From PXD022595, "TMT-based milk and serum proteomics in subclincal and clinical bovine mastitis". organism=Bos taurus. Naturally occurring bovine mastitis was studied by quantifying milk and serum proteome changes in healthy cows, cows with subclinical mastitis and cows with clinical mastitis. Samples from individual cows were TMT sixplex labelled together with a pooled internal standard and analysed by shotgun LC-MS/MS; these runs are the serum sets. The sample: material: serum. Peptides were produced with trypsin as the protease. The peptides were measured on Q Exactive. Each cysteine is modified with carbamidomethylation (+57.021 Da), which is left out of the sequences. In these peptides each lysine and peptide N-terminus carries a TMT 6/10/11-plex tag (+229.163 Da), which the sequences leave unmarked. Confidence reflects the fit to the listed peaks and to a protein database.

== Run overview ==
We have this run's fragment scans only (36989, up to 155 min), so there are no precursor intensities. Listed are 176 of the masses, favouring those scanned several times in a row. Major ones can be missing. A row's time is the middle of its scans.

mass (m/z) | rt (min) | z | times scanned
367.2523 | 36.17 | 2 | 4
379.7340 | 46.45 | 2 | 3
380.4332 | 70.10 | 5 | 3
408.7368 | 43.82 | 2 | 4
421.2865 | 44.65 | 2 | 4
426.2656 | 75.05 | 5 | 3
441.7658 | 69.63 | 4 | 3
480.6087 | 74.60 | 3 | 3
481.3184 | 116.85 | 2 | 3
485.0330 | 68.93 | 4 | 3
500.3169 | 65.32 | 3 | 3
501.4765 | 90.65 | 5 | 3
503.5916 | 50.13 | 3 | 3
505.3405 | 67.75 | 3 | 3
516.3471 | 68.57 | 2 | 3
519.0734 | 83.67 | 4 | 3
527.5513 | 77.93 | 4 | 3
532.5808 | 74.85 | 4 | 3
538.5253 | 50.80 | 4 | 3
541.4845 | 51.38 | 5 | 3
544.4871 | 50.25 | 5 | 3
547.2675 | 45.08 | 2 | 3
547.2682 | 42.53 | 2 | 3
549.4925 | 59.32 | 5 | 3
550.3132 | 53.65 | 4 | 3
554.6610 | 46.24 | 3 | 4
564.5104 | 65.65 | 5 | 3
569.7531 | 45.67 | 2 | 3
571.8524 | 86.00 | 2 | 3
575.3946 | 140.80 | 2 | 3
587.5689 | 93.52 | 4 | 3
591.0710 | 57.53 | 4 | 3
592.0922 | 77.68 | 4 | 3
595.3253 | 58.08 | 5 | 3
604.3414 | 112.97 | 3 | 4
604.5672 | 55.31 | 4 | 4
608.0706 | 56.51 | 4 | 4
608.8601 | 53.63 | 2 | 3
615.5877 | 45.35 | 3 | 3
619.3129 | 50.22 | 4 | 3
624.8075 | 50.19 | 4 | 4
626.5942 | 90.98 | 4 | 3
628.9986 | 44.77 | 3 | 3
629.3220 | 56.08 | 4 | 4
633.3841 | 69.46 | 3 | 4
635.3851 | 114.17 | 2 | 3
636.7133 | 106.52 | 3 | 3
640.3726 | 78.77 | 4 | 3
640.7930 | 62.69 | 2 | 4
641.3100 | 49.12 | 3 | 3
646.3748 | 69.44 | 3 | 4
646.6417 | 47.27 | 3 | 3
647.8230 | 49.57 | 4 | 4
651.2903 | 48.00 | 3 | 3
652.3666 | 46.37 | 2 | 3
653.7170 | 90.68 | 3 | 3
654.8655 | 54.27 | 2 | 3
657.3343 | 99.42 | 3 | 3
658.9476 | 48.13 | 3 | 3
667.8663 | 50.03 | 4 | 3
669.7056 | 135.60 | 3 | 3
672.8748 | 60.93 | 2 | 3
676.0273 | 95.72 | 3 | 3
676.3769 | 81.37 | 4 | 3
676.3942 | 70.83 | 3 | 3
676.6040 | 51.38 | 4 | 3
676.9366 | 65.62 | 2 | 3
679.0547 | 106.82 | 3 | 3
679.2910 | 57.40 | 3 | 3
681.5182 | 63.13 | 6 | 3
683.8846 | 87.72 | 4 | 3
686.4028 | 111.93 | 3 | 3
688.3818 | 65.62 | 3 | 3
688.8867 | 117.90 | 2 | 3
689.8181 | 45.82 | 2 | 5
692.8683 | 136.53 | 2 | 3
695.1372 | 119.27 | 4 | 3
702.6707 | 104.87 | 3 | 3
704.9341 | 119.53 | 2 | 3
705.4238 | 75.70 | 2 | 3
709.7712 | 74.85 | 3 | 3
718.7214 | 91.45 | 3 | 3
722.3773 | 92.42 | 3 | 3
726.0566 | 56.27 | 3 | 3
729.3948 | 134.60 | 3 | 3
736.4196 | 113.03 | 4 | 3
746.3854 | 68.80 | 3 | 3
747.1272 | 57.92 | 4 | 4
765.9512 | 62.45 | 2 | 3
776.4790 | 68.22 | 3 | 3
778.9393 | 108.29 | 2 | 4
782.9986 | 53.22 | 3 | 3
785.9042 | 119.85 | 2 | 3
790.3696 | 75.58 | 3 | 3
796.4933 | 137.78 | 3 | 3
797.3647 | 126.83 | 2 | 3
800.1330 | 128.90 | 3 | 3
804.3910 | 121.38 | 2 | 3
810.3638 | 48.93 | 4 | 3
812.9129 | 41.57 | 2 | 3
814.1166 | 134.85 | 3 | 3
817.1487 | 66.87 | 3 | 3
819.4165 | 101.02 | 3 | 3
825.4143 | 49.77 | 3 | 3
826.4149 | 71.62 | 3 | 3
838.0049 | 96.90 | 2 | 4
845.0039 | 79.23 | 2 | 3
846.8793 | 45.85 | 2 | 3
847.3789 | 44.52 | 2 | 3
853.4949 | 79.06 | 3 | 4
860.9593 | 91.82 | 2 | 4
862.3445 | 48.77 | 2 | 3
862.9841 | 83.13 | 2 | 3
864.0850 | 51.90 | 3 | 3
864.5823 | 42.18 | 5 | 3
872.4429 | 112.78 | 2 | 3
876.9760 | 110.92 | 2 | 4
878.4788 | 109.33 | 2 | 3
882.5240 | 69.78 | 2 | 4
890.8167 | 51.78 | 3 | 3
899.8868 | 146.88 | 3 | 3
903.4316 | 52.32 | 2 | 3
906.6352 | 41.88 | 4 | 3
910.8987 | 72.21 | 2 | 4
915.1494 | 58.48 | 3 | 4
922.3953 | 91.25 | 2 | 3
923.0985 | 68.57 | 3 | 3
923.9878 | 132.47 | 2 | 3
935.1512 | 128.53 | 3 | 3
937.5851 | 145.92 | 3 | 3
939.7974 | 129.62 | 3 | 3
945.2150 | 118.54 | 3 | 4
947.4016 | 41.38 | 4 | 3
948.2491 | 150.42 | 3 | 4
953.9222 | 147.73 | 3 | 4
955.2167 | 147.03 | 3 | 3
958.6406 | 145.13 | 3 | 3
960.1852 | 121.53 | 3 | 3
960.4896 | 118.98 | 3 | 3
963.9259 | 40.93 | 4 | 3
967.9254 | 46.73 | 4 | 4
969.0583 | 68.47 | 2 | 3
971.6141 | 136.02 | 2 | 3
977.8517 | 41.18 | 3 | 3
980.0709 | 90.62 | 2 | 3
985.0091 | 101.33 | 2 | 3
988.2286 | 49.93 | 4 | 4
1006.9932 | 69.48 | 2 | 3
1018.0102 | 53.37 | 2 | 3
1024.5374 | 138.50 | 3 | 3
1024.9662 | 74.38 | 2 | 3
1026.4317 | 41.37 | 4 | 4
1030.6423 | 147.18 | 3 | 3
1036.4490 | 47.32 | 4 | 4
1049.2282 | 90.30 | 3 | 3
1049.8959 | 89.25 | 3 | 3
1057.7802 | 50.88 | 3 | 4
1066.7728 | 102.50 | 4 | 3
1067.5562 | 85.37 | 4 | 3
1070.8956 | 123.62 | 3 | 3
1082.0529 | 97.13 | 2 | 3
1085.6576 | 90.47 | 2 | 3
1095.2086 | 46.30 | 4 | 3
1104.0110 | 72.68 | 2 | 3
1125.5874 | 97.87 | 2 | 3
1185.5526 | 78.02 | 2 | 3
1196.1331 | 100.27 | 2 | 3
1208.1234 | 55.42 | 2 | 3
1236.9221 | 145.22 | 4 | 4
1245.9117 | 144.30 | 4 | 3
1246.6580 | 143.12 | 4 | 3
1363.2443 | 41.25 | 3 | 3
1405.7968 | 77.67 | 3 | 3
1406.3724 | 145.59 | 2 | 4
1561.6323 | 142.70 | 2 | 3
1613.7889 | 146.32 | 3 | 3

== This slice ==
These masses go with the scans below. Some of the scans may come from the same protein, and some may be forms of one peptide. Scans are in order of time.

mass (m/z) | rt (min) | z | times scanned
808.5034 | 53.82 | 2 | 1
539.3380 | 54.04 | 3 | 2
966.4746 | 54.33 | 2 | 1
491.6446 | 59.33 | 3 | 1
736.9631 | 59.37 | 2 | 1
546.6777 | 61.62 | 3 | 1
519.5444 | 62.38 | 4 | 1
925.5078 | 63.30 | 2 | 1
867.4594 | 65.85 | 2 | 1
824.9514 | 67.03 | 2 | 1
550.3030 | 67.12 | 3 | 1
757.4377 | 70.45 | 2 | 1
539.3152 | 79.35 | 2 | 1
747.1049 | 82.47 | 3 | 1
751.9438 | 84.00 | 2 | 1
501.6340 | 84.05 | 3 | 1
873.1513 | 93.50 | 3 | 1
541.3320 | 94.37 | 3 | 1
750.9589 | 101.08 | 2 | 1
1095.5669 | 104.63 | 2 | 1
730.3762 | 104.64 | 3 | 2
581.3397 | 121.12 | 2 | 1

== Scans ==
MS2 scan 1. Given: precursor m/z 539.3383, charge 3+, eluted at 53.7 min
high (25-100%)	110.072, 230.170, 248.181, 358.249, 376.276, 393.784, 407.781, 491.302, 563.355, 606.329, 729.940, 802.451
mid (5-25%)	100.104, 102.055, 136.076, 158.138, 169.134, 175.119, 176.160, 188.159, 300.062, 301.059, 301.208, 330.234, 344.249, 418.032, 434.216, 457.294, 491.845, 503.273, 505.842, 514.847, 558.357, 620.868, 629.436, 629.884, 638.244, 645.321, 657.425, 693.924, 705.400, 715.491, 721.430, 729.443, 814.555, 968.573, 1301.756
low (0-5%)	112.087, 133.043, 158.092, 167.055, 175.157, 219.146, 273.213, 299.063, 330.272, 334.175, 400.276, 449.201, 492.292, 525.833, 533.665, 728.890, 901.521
Possible sequences:
1. QKVPVN[+0.9840]DK (0.99)
Source protein: Haptoglobin (HP, Q2TBU0)
Labelled peaks: 376.276 [y1], 491.302 [y2], 606.329 [y3], 705.400 [y4], 802.451 [y5], 901.521 [y6], 715.491 [b2], 358.249 [b2++], 814.555 [b3], 407.781 [b3++], 505.842 [b5++], 563.355 [b6++], 620.868 [b7++], 330.234 [a1], 533.665 [precursor-NH3+++], 230.170 [whole tag]

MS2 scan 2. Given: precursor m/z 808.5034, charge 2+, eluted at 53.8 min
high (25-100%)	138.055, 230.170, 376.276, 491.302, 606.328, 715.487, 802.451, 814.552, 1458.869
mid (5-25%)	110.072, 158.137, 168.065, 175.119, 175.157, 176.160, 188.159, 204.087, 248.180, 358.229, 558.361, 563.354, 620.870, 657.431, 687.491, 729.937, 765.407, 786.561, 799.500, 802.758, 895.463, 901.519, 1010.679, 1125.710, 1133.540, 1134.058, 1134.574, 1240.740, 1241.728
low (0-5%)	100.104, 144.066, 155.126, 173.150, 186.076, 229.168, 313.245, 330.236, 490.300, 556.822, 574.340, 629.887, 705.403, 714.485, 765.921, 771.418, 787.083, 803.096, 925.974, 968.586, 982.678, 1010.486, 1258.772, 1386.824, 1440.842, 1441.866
Same neutral mass as scan 1, at another charge and at about the same time. The peaks in common include scan 1's b6++, b7++, y1, y2, y3, y4, y5 and y6.
Possible sequences:
1. QKVPVN[+0.9840]DK (0.99)
Source protein: Haptoglobin (HP, Q2TBU0)
Labelled peaks: 376.276 [y1], 491.302 [y2], 606.328 [y3], 705.403 [y4], 802.451 [y5], 901.519 [y6], 1258.772 [y7], 629.887 [y7++], 358.229 [b1], 715.487 [b2], 814.552 [b3], 1010.679 [b5], 1125.710 [b6], 563.354 [b6++], 1240.740 [b7], 620.870 [b7++], 330.236 [a1], 687.491 [a2], 786.561 [a3], 982.678 [a5], 799.500 [precursor-H2O++], 230.170 [whole tag]

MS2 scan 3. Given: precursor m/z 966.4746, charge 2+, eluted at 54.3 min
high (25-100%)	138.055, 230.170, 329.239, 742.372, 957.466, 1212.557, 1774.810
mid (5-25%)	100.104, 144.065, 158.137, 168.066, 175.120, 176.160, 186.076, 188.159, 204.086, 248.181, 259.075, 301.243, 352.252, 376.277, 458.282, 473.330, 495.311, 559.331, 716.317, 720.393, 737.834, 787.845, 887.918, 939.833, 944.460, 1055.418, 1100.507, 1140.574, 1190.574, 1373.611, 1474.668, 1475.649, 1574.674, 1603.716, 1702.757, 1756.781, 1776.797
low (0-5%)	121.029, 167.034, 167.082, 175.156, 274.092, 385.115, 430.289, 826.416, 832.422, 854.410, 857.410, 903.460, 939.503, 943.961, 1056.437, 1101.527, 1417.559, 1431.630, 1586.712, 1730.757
Possible sequences:
1. VETGSEATADSCPK plus a sodium ion in place of a proton (+21.982 Da), site not determined (0.90)
Source protein: Haptoglobin (HP, Q2TBU0)
Labelled peaks: 376.277 [y1], 473.330 [y2], 720.393 [y4], 857.410 [y5], 1100.507 [y8], 1373.611 [y11], 1474.668 [y12], 737.834 [y12++], 1603.716 [y13], 329.239 [b1], 458.282 [b2], 559.331 [b3], 832.422 [b6], 903.460 [b7], 1212.557 [b10], 301.243 [a1], 430.289 [a2], 957.466 [precursor-H2O++], 230.170 [whole tag]

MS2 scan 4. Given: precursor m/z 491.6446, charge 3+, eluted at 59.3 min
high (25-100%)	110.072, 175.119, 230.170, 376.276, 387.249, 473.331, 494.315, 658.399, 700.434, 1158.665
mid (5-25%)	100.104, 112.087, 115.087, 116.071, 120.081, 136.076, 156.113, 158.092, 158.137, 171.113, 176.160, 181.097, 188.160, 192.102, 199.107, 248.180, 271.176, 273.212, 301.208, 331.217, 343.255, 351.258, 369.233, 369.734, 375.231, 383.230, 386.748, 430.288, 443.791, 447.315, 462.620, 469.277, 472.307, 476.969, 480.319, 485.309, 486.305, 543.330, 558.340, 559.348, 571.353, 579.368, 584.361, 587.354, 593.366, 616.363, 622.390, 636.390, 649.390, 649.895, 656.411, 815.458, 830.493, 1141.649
Possible sequences:
1. AKDITPTLR (0.99)
Source protein: Haptoglobin (HP, Q2TBU0)
Labelled peaks: 175.119 [y1], 486.305 [y4], 587.354 [y5], 700.434 [y6], 815.458 [y7], 301.208 [b1], 387.249 [b3++], 443.791 [b4++], 494.315 [b5++], 593.366 [b7++], 158.092 [y1-NH3], 271.176 [y2-NH3], 469.277 [y4-NH3], 485.309 [b5-H2O++], 584.361 [b7-H2O++], 273.212 [a1], 112.087 [immonium R-NH3], 230.170 [whole tag]

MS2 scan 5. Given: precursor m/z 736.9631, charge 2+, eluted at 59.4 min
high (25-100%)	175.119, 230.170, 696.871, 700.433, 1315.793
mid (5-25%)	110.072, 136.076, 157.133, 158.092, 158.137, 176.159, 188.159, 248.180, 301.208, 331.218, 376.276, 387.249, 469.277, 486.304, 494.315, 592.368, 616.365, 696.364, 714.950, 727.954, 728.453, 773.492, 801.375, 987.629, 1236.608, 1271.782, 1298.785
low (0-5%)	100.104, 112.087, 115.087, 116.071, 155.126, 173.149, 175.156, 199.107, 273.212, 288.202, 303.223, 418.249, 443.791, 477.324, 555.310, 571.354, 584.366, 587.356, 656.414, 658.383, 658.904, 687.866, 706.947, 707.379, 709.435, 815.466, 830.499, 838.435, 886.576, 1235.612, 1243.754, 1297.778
The same neutral mass as scan 4, in a different charge state and at about the same time. Recurring here: that scan's b1, b4++, b5++, y1, y4, y5, y6 and y7.
Possible sequences:
1. AKDITPTLR (0.99)
Source protein: Haptoglobin (HP, Q2TBU0)
Labelled peaks: 175.119 [y1], 288.202 [y2], 486.304 [y4], 587.356 [y5], 700.433 [y6], 815.466 [y7], 301.208 [b1], 773.492 [b3], 886.576 [b4], 443.791 [b4++], 987.629 [b5], 494.315 [b5++], 158.092 [y1-NH3], 469.277 [y4-NH3], 584.366 [b7-H2O++], 273.212 [a1], 727.954 [precursor-H2O++], 728.453 [precursor-NH3++], 112.087 [immonium R-NH3], 230.170 [whole tag]

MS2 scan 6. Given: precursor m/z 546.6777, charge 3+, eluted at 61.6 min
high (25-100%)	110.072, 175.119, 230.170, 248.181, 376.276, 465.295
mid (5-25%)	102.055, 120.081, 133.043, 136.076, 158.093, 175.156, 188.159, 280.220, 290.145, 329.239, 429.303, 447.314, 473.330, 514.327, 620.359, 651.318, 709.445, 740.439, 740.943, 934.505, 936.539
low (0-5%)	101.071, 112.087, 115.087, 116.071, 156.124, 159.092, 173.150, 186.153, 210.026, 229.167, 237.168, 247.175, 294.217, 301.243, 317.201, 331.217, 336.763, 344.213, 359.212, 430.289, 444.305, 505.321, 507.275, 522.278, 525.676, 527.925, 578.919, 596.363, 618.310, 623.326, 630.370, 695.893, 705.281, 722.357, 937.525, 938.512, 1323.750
Possible sequences:
1. KINDYVAK (0.99)
Source protein: Plasma serine protease inhibitor (SERPINA5, Q9N2I2)
Labelled peaks: 376.276 [y1], 447.314 [y2], 709.445 [y4], 938.512 [y6], 294.217 [b1++], 465.295 [b4++], 596.363 [b6++], 429.303 [y2-H2O], 430.289 [y2-NH3], 136.076 [immonium Y], 230.170 [whole tag]

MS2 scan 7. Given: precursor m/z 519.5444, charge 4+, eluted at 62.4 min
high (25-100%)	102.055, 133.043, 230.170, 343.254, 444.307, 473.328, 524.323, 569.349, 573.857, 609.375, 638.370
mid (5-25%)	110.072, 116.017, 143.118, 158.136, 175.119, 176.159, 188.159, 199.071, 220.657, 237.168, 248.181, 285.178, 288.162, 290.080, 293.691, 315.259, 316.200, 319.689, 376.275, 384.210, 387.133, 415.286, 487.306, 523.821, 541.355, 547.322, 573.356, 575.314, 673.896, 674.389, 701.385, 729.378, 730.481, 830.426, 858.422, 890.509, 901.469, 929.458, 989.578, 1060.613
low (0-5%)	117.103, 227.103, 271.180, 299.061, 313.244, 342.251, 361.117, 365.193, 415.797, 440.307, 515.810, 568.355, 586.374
Possible sequences:
1. LPECEAVCGKPK (0.99)
Source protein: Haptoglobin (HP, Q2TBU0)
Labelled peaks: 376.275 [y1], 473.328 [y2], 237.168 [y2++], 415.797 [y3++], 444.307 [y4++], 524.323 [y5++], 573.857 [y6++], 609.375 [y7++], 673.896 [y8++], 343.254 [b1], 440.307 [b2], 569.349 [b3], 729.378 [b4], 858.422 [b5], 929.458 [b6], 515.810 [y5-NH3++], 315.259 [a1], 541.355 [a3], 701.385 [a4], 830.426 [a5], 901.469 [a6], 227.103 [int(PE)], 290.080 [int(EC)], 361.117 [int(CEA)], 387.133 [int(PEC)], 415.286 [int(GK)], 575.314 [int(CGK)], 674.389 [int(VCGK)], 102.055 [immonium E], 133.043 [immonium C(cam)], 230.170 [whole tag]

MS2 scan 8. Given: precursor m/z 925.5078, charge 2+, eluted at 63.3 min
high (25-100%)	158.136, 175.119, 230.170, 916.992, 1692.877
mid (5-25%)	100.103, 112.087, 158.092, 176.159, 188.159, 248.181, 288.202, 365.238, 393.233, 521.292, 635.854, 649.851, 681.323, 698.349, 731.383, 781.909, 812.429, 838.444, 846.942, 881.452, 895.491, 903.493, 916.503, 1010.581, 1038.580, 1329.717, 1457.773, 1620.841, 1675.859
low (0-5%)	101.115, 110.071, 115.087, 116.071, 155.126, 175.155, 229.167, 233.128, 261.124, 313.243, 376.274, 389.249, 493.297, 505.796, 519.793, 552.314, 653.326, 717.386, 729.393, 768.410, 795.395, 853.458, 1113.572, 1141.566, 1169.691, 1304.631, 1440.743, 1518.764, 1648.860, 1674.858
Possible sequences:
1. YQCKPYYTLR (0.99)
Source protein: Haptoglobin (HP, Q2TBU0)
Labelled peaks: 175.119 [y1], 288.202 [y2], 389.249 [y3], 552.314 [y4], 812.429 [y6], 1169.691 [y7], 1329.717 [y8], 1457.773 [y9], 729.393 [y9++], 393.233 [b1], 521.292 [b2], 681.323 [b3], 1038.580 [b4], 649.851 [b6++], 731.383 [b7++], 781.909 [b8++], 838.444 [b9++], 158.092 [y1-NH3], 698.349 [y5-NH3], 795.395 [y6-NH3], 1440.743 [y9-NH3], 365.238 [a1], 493.297 [a2], 653.326 [a3], 1010.581 [a4], 916.503 [precursor-H2O++], 916.992 [precursor-NH3++], 233.128 [int(PY-CO)], 261.124 [int(PY)], 112.087 [immonium R-NH3], 230.170 [whole tag]

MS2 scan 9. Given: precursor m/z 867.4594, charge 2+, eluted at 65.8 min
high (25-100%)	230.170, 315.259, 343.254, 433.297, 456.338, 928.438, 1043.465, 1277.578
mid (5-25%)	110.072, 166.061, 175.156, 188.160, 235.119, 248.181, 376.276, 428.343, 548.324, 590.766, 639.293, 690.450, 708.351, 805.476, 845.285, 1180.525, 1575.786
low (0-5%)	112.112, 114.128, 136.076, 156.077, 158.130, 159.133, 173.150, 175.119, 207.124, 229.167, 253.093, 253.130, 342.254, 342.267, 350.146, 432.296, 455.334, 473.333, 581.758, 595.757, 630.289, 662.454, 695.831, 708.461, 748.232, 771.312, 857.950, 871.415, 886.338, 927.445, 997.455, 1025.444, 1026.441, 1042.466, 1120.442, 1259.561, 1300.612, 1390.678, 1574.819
Possible sequences:
1. LIPHN[+0.9840]GYCDGK picked at isotope +1 (0.90)
Source protein: Retinol-binding protein 4 (RBP4, P18902)
Labelled peaks: 376.276 [y1], 433.297 [y2], 548.324 [y3], 708.351 [y4], 871.415 [y5], 928.438 [y6], 1043.465 [y7], 1180.525 [y8], 590.766 [y8++], 1277.578 [y9], 639.293 [y9++], 695.831 [y10++], 343.254 [b1], 456.338 [b2], 690.450 [b4], 805.476 [b5], 1300.612 [b9], 1026.441 [y7-NH3], 581.758 [y8-H2O++], 1259.561 [y9-H2O], 630.289 [y9-H2O++], 315.259 [a1], 428.343 [a2], 662.454 [a4], 857.950 [precursor-H2O++], 207.124 [int(PH-CO)], 235.119 [int(PH)], 253.093 [int(HN[+0.9840])], 350.146 [int(PHN[+0.9840])], 110.072 [immonium H], 136.076 [immonium Y], 230.170 [whole tag]

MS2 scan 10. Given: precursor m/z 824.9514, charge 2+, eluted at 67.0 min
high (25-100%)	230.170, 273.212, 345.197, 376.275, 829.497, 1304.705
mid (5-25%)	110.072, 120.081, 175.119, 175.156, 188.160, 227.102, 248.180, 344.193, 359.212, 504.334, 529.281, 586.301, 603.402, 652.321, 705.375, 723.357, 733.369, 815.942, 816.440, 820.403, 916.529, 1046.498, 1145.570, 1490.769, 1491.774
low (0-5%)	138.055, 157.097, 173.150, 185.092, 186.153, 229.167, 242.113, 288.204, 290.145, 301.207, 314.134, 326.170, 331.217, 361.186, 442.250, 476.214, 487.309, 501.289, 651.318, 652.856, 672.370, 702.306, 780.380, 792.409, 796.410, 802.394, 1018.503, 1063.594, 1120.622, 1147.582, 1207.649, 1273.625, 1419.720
Possible sequences:
1. DPSGFSPEVQK (0.99)
Source protein: Retinol-binding protein 4 (RBP4, P18902)
Labelled peaks: 376.275 [y1], 504.334 [y2], 603.402 [y3], 829.497 [y5], 916.529 [y6], 1063.594 [y7], 1120.622 [y8], 1207.649 [y9], 1304.705 [y10], 652.856 [y10++], 345.197 [b1], 442.250 [b2], 529.281 [b3], 586.301 [b4], 733.369 [b5], 820.403 [b6], 1046.498 [b8], 1145.570 [b9], 1273.625 [b10], 487.309 [y2-NH3], 802.394 [b6-H2O], 501.289 [a3], 705.375 [a5], 792.409 [a6], 1018.503 [a8], 815.942 [precursor-H2O++], 816.440 [precursor-NH3++], 157.097 [int(PS-CO)], 185.092 [int(PS)], 227.102 [int(PE)], 242.113 [int(PSG)], 314.134 [int(SPE)], 326.170 [int(PEV)], 476.214 [int(PSGFS)], 120.081 [immonium F], 230.170 [whole tag]

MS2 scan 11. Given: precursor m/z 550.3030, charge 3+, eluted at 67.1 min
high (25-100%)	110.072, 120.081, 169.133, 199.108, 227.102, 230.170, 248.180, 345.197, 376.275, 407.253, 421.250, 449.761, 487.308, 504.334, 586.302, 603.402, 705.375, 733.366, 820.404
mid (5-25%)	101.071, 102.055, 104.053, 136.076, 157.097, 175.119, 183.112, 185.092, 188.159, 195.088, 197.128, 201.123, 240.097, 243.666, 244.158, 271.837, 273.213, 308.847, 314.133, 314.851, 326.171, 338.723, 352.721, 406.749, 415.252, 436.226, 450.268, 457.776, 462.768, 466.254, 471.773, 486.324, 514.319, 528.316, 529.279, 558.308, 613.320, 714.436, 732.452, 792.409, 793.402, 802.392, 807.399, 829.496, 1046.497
The same neutral mass as scan 10, at another charge and at about the same time. The peaks in common include scan 10's b4, b5, b6, b8, y1, y2, y3 and y5.
Possible sequences:
1. DPSGFSPEVQK (0.99)
Source protein: Retinol-binding protein 4 (RBP4, P18902)
Labelled peaks: 376.275 [y1], 504.334 [y2], 603.402 [y3], 829.496 [y5], 415.252 [y5++], 345.197 [b1], 529.279 [b3], 586.302 [b4], 733.366 [b5], 820.404 [b6], 1046.497 [b8], 486.324 [y2-H2O], 487.308 [y2-NH3], 244.158 [y2-NH3++], 714.436 [y4-H2O], 449.761 [y6-H2O++], 802.392 [b6-H2O], 558.308 [a4], 705.375 [a5], 792.409 [a6], 157.097 [int(PS-CO)], 185.092 [int(PS)], 199.108 [int(PE-CO)], 227.102 [int(PE)], 314.133 [int(SPE)], 326.171 [int(PEV)], 101.071 [immonium Q], 102.055 [immonium E], 120.081 [immonium F], 230.170 [whole tag]

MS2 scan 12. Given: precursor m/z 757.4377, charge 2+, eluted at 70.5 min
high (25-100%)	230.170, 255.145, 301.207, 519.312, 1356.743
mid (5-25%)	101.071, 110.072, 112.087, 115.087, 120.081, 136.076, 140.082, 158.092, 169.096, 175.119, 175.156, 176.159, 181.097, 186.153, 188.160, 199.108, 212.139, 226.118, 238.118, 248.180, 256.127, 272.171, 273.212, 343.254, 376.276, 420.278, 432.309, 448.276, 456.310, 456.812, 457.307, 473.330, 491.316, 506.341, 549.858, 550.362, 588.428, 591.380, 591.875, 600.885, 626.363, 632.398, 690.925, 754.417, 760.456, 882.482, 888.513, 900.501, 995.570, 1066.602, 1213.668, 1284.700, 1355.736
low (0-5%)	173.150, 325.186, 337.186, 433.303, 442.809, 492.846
Possible sequences:
1. AFALQQPASVPR (0.99)
Source protein: Insulin-like growth factor-binding protein complex acid labile subunit (IGFALS, A0AAA9TBM6)
Labelled peaks: 175.119 [y1], 272.171 [y2], 626.363 [y6], 754.417 [y7], 882.482 [y8], 995.570 [y9], 1066.602 [y10], 1213.668 [y11], 301.207 [b1], 448.276 [b2], 519.312 [b3], 632.398 [b4], 760.456 [b5], 888.513 [b6], 158.092 [y1-NH3], 255.145 [y2-NH3], 273.212 [a1], 420.278 [a2], 491.316 [a3], 169.096 [int(PA)], 226.118 [int(QP)], 238.118 [int(PAS-H2O)], 256.127 [int(PAS)], 101.071 [immonium Q], 112.087 [immonium R-NH3], 120.081 [immonium F], 230.170 [whole tag]

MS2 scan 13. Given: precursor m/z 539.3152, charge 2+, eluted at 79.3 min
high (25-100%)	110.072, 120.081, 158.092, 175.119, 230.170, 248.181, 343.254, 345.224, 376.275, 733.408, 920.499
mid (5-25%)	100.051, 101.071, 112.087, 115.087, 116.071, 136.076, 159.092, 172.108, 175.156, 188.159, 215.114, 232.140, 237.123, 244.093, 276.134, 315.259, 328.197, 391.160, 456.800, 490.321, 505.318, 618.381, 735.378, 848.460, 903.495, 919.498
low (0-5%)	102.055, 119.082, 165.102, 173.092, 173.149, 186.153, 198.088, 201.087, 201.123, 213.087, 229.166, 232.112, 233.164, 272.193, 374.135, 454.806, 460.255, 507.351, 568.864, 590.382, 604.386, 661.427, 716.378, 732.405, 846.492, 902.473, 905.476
Possible sequences:
1. LFQDLGR (0.99)
Source protein: Insulin-like growth factor-binding protein complex acid labile subunit (IGFALS, A0AAA9TBM6)
Labelled peaks: 175.119 [y1], 232.140 [y2], 345.224 [y3], 460.255 [y4], 735.378 [y6], 343.254 [b1], 490.321 [b2], 618.381 [b3], 733.408 [b4], 846.492 [b5], 158.092 [y1-NH3], 215.114 [y2-NH3], 328.197 [y3-NH3], 716.378 [b4-NH3], 315.259 [a1], 590.382 [a3], 244.093 [int(QD)], 276.134 [int(FQ)], 391.160 [int(FQD)], 101.071 [immonium Q], 112.087 [immonium R-NH3], 120.081 [immonium F], 230.170 [whole tag]

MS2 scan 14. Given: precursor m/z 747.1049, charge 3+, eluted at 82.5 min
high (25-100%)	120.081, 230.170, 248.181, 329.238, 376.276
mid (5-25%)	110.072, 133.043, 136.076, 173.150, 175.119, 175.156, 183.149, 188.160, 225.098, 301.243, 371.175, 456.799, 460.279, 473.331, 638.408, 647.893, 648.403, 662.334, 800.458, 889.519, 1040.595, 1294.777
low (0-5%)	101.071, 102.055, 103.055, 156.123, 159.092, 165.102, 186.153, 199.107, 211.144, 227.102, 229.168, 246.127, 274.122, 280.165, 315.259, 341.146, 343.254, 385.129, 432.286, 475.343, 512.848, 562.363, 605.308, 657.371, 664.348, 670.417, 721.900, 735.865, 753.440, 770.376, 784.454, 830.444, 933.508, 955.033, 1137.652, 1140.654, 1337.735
Possible sequences:
1. VMPICLPSKDYVK picked at isotope +2 (0.99)
Source protein: Haptoglobin (HP, Q2TBU0)
Labelled peaks: 376.276 [y1], 475.343 [y2], 638.408 [y3], 753.440 [y4], 1294.777 [y7], 647.893 [y7++], 784.454 [y9++], 889.519 [y11++], 955.033 [y12++], 329.238 [b1], 460.279 [b2], 670.417 [b4], 830.444 [b5], 1040.595 [b7], 800.458 [b10++], 301.243 [a1], 432.286 [a2], 371.175 [int(PIC)], 133.043 [immonium C(cam)], 136.076 [immonium Y], 230.170 [whole tag]

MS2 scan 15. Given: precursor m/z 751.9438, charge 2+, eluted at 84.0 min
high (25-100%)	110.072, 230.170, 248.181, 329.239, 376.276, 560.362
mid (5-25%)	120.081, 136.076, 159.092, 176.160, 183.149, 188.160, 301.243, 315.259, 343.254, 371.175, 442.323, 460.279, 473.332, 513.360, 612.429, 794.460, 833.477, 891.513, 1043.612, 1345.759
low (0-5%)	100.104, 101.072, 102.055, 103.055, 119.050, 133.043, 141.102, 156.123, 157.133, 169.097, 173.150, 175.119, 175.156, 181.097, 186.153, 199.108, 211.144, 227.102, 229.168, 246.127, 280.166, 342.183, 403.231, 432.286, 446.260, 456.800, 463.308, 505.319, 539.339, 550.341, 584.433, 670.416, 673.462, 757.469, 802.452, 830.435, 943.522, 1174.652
Possible sequences:
1. VMPICLPSK (0.99)
Source protein: Haptoglobin (HP, Q2TBU0)
Labelled peaks: 376.276 [y1], 463.308 [y2], 560.362 [y3], 833.477 [y5], 1043.612 [y7], 1174.652 [y8], 329.239 [b1], 460.279 [b2], 670.416 [b4], 943.522 [b6], 301.243 [a1], 432.286 [a2], 342.183 [int(MPI)], 371.175 [int(PIC)], 133.043 [immonium C(cam)], 230.170 [whole tag]

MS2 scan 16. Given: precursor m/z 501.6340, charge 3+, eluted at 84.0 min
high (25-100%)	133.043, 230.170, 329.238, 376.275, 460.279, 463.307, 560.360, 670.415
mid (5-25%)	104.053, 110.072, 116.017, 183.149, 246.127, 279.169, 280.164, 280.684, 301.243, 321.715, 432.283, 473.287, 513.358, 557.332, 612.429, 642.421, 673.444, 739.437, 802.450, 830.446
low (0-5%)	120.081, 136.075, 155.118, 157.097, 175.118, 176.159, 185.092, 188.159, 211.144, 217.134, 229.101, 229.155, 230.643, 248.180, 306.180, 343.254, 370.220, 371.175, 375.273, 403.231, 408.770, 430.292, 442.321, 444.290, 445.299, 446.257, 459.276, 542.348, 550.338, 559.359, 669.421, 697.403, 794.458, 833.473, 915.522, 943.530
Same neutral mass as scan 15, in a different charge state and at about the same time. Recurring here: scan 15's b1, b2, b4, b6, y1, y2, y3 and y5.
Possible sequences:
1. VMPICLPSK (0.99)
Source protein: Haptoglobin (HP, Q2TBU0)
Labelled peaks: 376.275 [y1], 463.307 [y2], 560.360 [y3], 280.684 [y3++], 673.444 [y4], 833.473 [y5], 329.238 [b1], 460.279 [b2], 557.332 [b3], 670.415 [b4], 830.446 [b5], 943.530 [b6], 445.299 [y2-H2O], 542.348 [y3-H2O], 301.243 [a1], 432.283 [a2], 642.421 [a4], 802.450 [a5], 157.097 [int(PS-CO)], 183.149 [int(PI-CO)], 185.092 [int(PS)], 211.144 [int(PI)], 229.101 [int(MP)], 371.175 [int(PIC)], 104.053 [immonium M], 133.043 [immonium C(cam)], 230.170 [whole tag]

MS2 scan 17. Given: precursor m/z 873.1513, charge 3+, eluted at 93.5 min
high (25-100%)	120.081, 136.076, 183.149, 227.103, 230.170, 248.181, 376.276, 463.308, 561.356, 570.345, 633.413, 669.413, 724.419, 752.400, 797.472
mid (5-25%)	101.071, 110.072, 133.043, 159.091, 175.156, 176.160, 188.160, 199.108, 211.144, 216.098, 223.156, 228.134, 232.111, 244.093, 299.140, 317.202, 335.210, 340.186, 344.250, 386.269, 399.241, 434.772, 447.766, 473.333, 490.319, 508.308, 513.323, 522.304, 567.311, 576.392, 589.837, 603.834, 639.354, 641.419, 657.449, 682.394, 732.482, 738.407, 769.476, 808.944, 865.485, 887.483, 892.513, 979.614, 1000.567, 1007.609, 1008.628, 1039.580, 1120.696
Possible sequences:
1. SPVGVQPILNENTFCVGLSK (0.99)
Source protein: Haptoglobin (HP, Q2TBU0)
Labelled peaks: 376.276 [y1], 463.308 [y2], 576.392 [y3], 633.413 [y4], 732.482 [y5], 892.513 [y6], 1039.580 [y7], 317.202 [b1], 513.323 [b3], 570.345 [b4], 669.413 [b5], 797.472 [b6], 1007.609 [b8], 1120.696 [b9], 641.419 [a5], 769.476 [a6], 979.614 [a8], 183.149 [int(PI-CO)], 211.144 [int(PI)], 216.098 [int(NT)], 228.134 [int(VQ)], 244.093 [int(NE)], 567.311 [int(PILNE)], 101.071 [immonium Q], 120.081 [immonium F], 133.043 [immonium C(cam)], 230.170 [whole tag]

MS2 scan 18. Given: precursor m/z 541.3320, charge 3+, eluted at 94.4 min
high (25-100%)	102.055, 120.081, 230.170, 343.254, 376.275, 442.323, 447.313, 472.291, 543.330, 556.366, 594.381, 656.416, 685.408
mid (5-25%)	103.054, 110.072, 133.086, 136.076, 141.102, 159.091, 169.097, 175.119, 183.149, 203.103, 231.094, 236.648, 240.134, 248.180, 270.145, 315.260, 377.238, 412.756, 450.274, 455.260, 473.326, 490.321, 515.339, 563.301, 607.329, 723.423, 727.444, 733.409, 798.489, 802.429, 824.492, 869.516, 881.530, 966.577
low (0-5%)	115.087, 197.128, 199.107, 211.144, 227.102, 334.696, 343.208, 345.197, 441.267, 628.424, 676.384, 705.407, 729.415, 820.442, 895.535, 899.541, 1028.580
Possible sequences:
1. LEALPAAALAPLSR (0.99)
Source protein: Insulin-like growth factor-binding protein complex acid labile subunit (IGFALS, A0AAA9TBM6)
Labelled peaks: 175.119 [y1], 236.648 [y4++], 727.444 [y7], 798.489 [y8], 869.516 [y9], 343.254 [b1], 472.291 [b2], 543.330 [b3], 656.416 [b4], 824.492 [b6], 895.535 [b7], 966.577 [b8], 455.260 [y4-NH3], 315.260 [a1], 515.339 [a3], 628.424 [a4], 240.134 [int(PAA)], 102.055 [immonium E], 230.170 [whole tag]

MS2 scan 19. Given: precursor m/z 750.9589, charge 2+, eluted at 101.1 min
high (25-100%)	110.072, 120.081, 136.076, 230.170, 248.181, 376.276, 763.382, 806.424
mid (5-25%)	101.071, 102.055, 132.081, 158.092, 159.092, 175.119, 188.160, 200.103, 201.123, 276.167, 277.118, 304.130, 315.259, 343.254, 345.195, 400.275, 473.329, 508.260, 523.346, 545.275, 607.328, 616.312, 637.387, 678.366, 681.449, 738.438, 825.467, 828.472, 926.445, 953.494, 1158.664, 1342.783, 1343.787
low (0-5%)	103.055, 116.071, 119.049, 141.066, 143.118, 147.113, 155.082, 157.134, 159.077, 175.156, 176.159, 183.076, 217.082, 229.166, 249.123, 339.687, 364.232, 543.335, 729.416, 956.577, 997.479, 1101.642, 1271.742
Possible sequences:
1. LGPLAFAGLSGLR (0.90)
Source protein: Insulin-like growth factor-binding protein complex acid labile subunit (IGFALS, A0AAA9TBM6)
Labelled peaks: 175.119 [y1], 1101.642 [y11], 1158.664 [y12], 343.254 [b1], 400.275 [b2], 681.449 [b5], 956.577 [b8], 158.092 [y1-NH3], 315.259 [a1], 120.081 [immonium F], 230.170 [whole tag]

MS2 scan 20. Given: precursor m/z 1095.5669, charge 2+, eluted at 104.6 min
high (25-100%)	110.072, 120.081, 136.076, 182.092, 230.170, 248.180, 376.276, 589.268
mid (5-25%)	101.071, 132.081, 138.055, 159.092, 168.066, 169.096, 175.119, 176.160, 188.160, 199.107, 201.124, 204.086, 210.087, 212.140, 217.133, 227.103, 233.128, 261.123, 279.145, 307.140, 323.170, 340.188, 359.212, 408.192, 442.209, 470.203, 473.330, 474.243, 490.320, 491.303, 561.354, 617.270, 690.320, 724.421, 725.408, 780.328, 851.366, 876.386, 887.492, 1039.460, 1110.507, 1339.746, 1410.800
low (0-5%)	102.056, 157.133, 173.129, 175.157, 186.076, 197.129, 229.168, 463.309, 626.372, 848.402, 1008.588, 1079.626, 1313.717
Possible sequences:
1. EDDTWYAAGILSFDK picked at isotope +1 (0.99)
Source protein: Haptoglobin (HP, Q2TBU0)
Labelled peaks: 376.276 [y1], 491.303 [y2], 725.408 [y4], 1008.588 [y7], 1079.626 [y8], 1313.717 [y10], 359.212 [b1], 474.243 [b2], 589.268 [b3], 690.320 [b4], 876.386 [b5], 1039.460 [b6], 1110.507 [b7], 848.402 [a5], 102.056 [immonium E], 120.081 [immonium F], 136.076 [immonium Y], 159.092 [immonium W], 230.170 [whole tag]

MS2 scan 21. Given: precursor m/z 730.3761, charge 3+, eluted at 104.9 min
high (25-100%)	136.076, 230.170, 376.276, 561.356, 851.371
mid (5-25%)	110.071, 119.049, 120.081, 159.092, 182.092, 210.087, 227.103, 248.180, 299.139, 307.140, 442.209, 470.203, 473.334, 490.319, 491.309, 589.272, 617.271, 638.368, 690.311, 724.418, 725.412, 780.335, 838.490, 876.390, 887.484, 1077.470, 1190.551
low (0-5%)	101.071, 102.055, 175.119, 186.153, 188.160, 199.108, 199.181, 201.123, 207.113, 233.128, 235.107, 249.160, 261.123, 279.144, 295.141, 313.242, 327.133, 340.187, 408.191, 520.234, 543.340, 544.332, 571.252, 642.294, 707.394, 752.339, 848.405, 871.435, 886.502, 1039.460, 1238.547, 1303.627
Possible sequences:
1. EDDTWYAAGILSFDK (0.99)
Source protein: Haptoglobin (HP, Q2TBU0)
Labelled peaks: 376.276 [y1], 491.309 [y2], 638.368 [y3], 725.412 [y4], 838.490 [y5], 589.272 [b3], 690.311 [b4], 876.390 [b5], 1039.460 [b6], 1238.547 [b9], 707.394 [y4-H2O], 571.252 [b3-H2O], 848.405 [a5], 102.055 [immonium E], 120.081 [immonium F], 136.076 [immonium Y], 159.092 [immonium W], 230.170 [whole tag]

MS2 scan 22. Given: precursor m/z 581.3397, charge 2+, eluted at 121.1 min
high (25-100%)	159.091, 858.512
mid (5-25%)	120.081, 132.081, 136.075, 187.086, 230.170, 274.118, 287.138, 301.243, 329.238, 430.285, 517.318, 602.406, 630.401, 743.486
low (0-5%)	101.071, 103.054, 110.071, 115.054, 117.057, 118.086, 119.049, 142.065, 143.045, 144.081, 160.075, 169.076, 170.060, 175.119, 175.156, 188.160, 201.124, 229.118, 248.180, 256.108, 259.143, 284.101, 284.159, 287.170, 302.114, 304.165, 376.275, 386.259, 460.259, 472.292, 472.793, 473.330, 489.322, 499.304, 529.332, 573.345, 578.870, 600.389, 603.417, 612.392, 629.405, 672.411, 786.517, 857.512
Possible sequences:
1. VTSILDWV (0.99)
Source protein: Haptoglobin (HP, Q2TBU0)
Labelled peaks: 118.086 [y1], 304.165 [y2], 329.238 [b1], 430.285 [b2], 517.318 [b3], 630.401 [b4], 743.486 [b5], 858.512 [b6], 499.304 [b3-H2O], 612.392 [b4-H2O], 301.243 [a1], 489.322 [a3], 602.406 [a4], 201.124 [int(SI)], 229.118 [int(LD)], 274.118 [int(DW-CO)], 302.114 [int(DW)], 159.091 [immonium W], 230.170 [whole tag]

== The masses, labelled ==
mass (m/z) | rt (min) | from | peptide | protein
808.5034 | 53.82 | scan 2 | QKVPVN[+0.9840]DK | HP
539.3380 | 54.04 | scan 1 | QKVPVN[+0.9840]DK | HP
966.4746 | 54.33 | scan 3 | VETGSEATADSCPK with a sodium ion in place of a proton (+21.982 Da); the site is not settled | HP
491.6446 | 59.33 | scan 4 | AKDITPTLR | HP
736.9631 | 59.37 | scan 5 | AKDITPTLR | HP
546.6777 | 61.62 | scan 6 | KINDYVAK | SERPINA5
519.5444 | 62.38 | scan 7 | LPECEAVCGKPK | HP
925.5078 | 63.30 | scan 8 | YQCKPYYTLR | HP
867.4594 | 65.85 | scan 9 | LIPHN[+0.9840]GYCDGK picked at isotope +1 | RBP4
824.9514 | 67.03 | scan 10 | DPSGFSPEVQK | RBP4
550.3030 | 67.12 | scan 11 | DPSGFSPEVQK | RBP4
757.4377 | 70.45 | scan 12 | AFALQQPASVPR | IGFALS
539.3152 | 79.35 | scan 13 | LFQDLGR | IGFALS
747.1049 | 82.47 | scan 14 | VMPICLPSKDYVK picked at isotope +2 | HP
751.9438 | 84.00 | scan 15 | VMPICLPSK | HP
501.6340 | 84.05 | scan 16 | VMPICLPSK | HP
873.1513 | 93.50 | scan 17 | SPVGVQPILNENTFCVGLSK | HP
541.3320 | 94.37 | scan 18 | LEALPAAALAPLSR | IGFALS
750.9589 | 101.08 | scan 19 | LGPLAFAGLSGLR | IGFALS
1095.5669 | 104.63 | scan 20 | EDDTWYAAGILSFDK picked at isotope +1 | HP
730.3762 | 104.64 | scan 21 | EDDTWYAAGILSFDK | HP
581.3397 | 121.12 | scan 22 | VTSILDWV | HP

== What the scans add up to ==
- Scans 1, 2, 3, 4, 5, 7, 8, 14, 15, 16, 17, 20, 21 and 22: 10 peptides of Haptoglobin (HP, Q2TBU0). These scans cover residues 19-32, 104-113, 137-148, 209-217, 249-269, 321-340, 360-374 and 387-394 of its 401 residues.
- Scans 9, 10 and 11: 2 peptides of Retinol-binding protein 4 (RBP4, P18902). These scans cover residues 140-150 and 167-177 of its 183 residues.
- Scans 12, 13, 18 and 19: 4 peptides of Insulin-like growth factor-binding protein complex acid labile subunit (IGFALS, A0AAA9TBM6). These scans cover residues 490-502, 542-548, 583-596 and 638-649 of its 695 residues.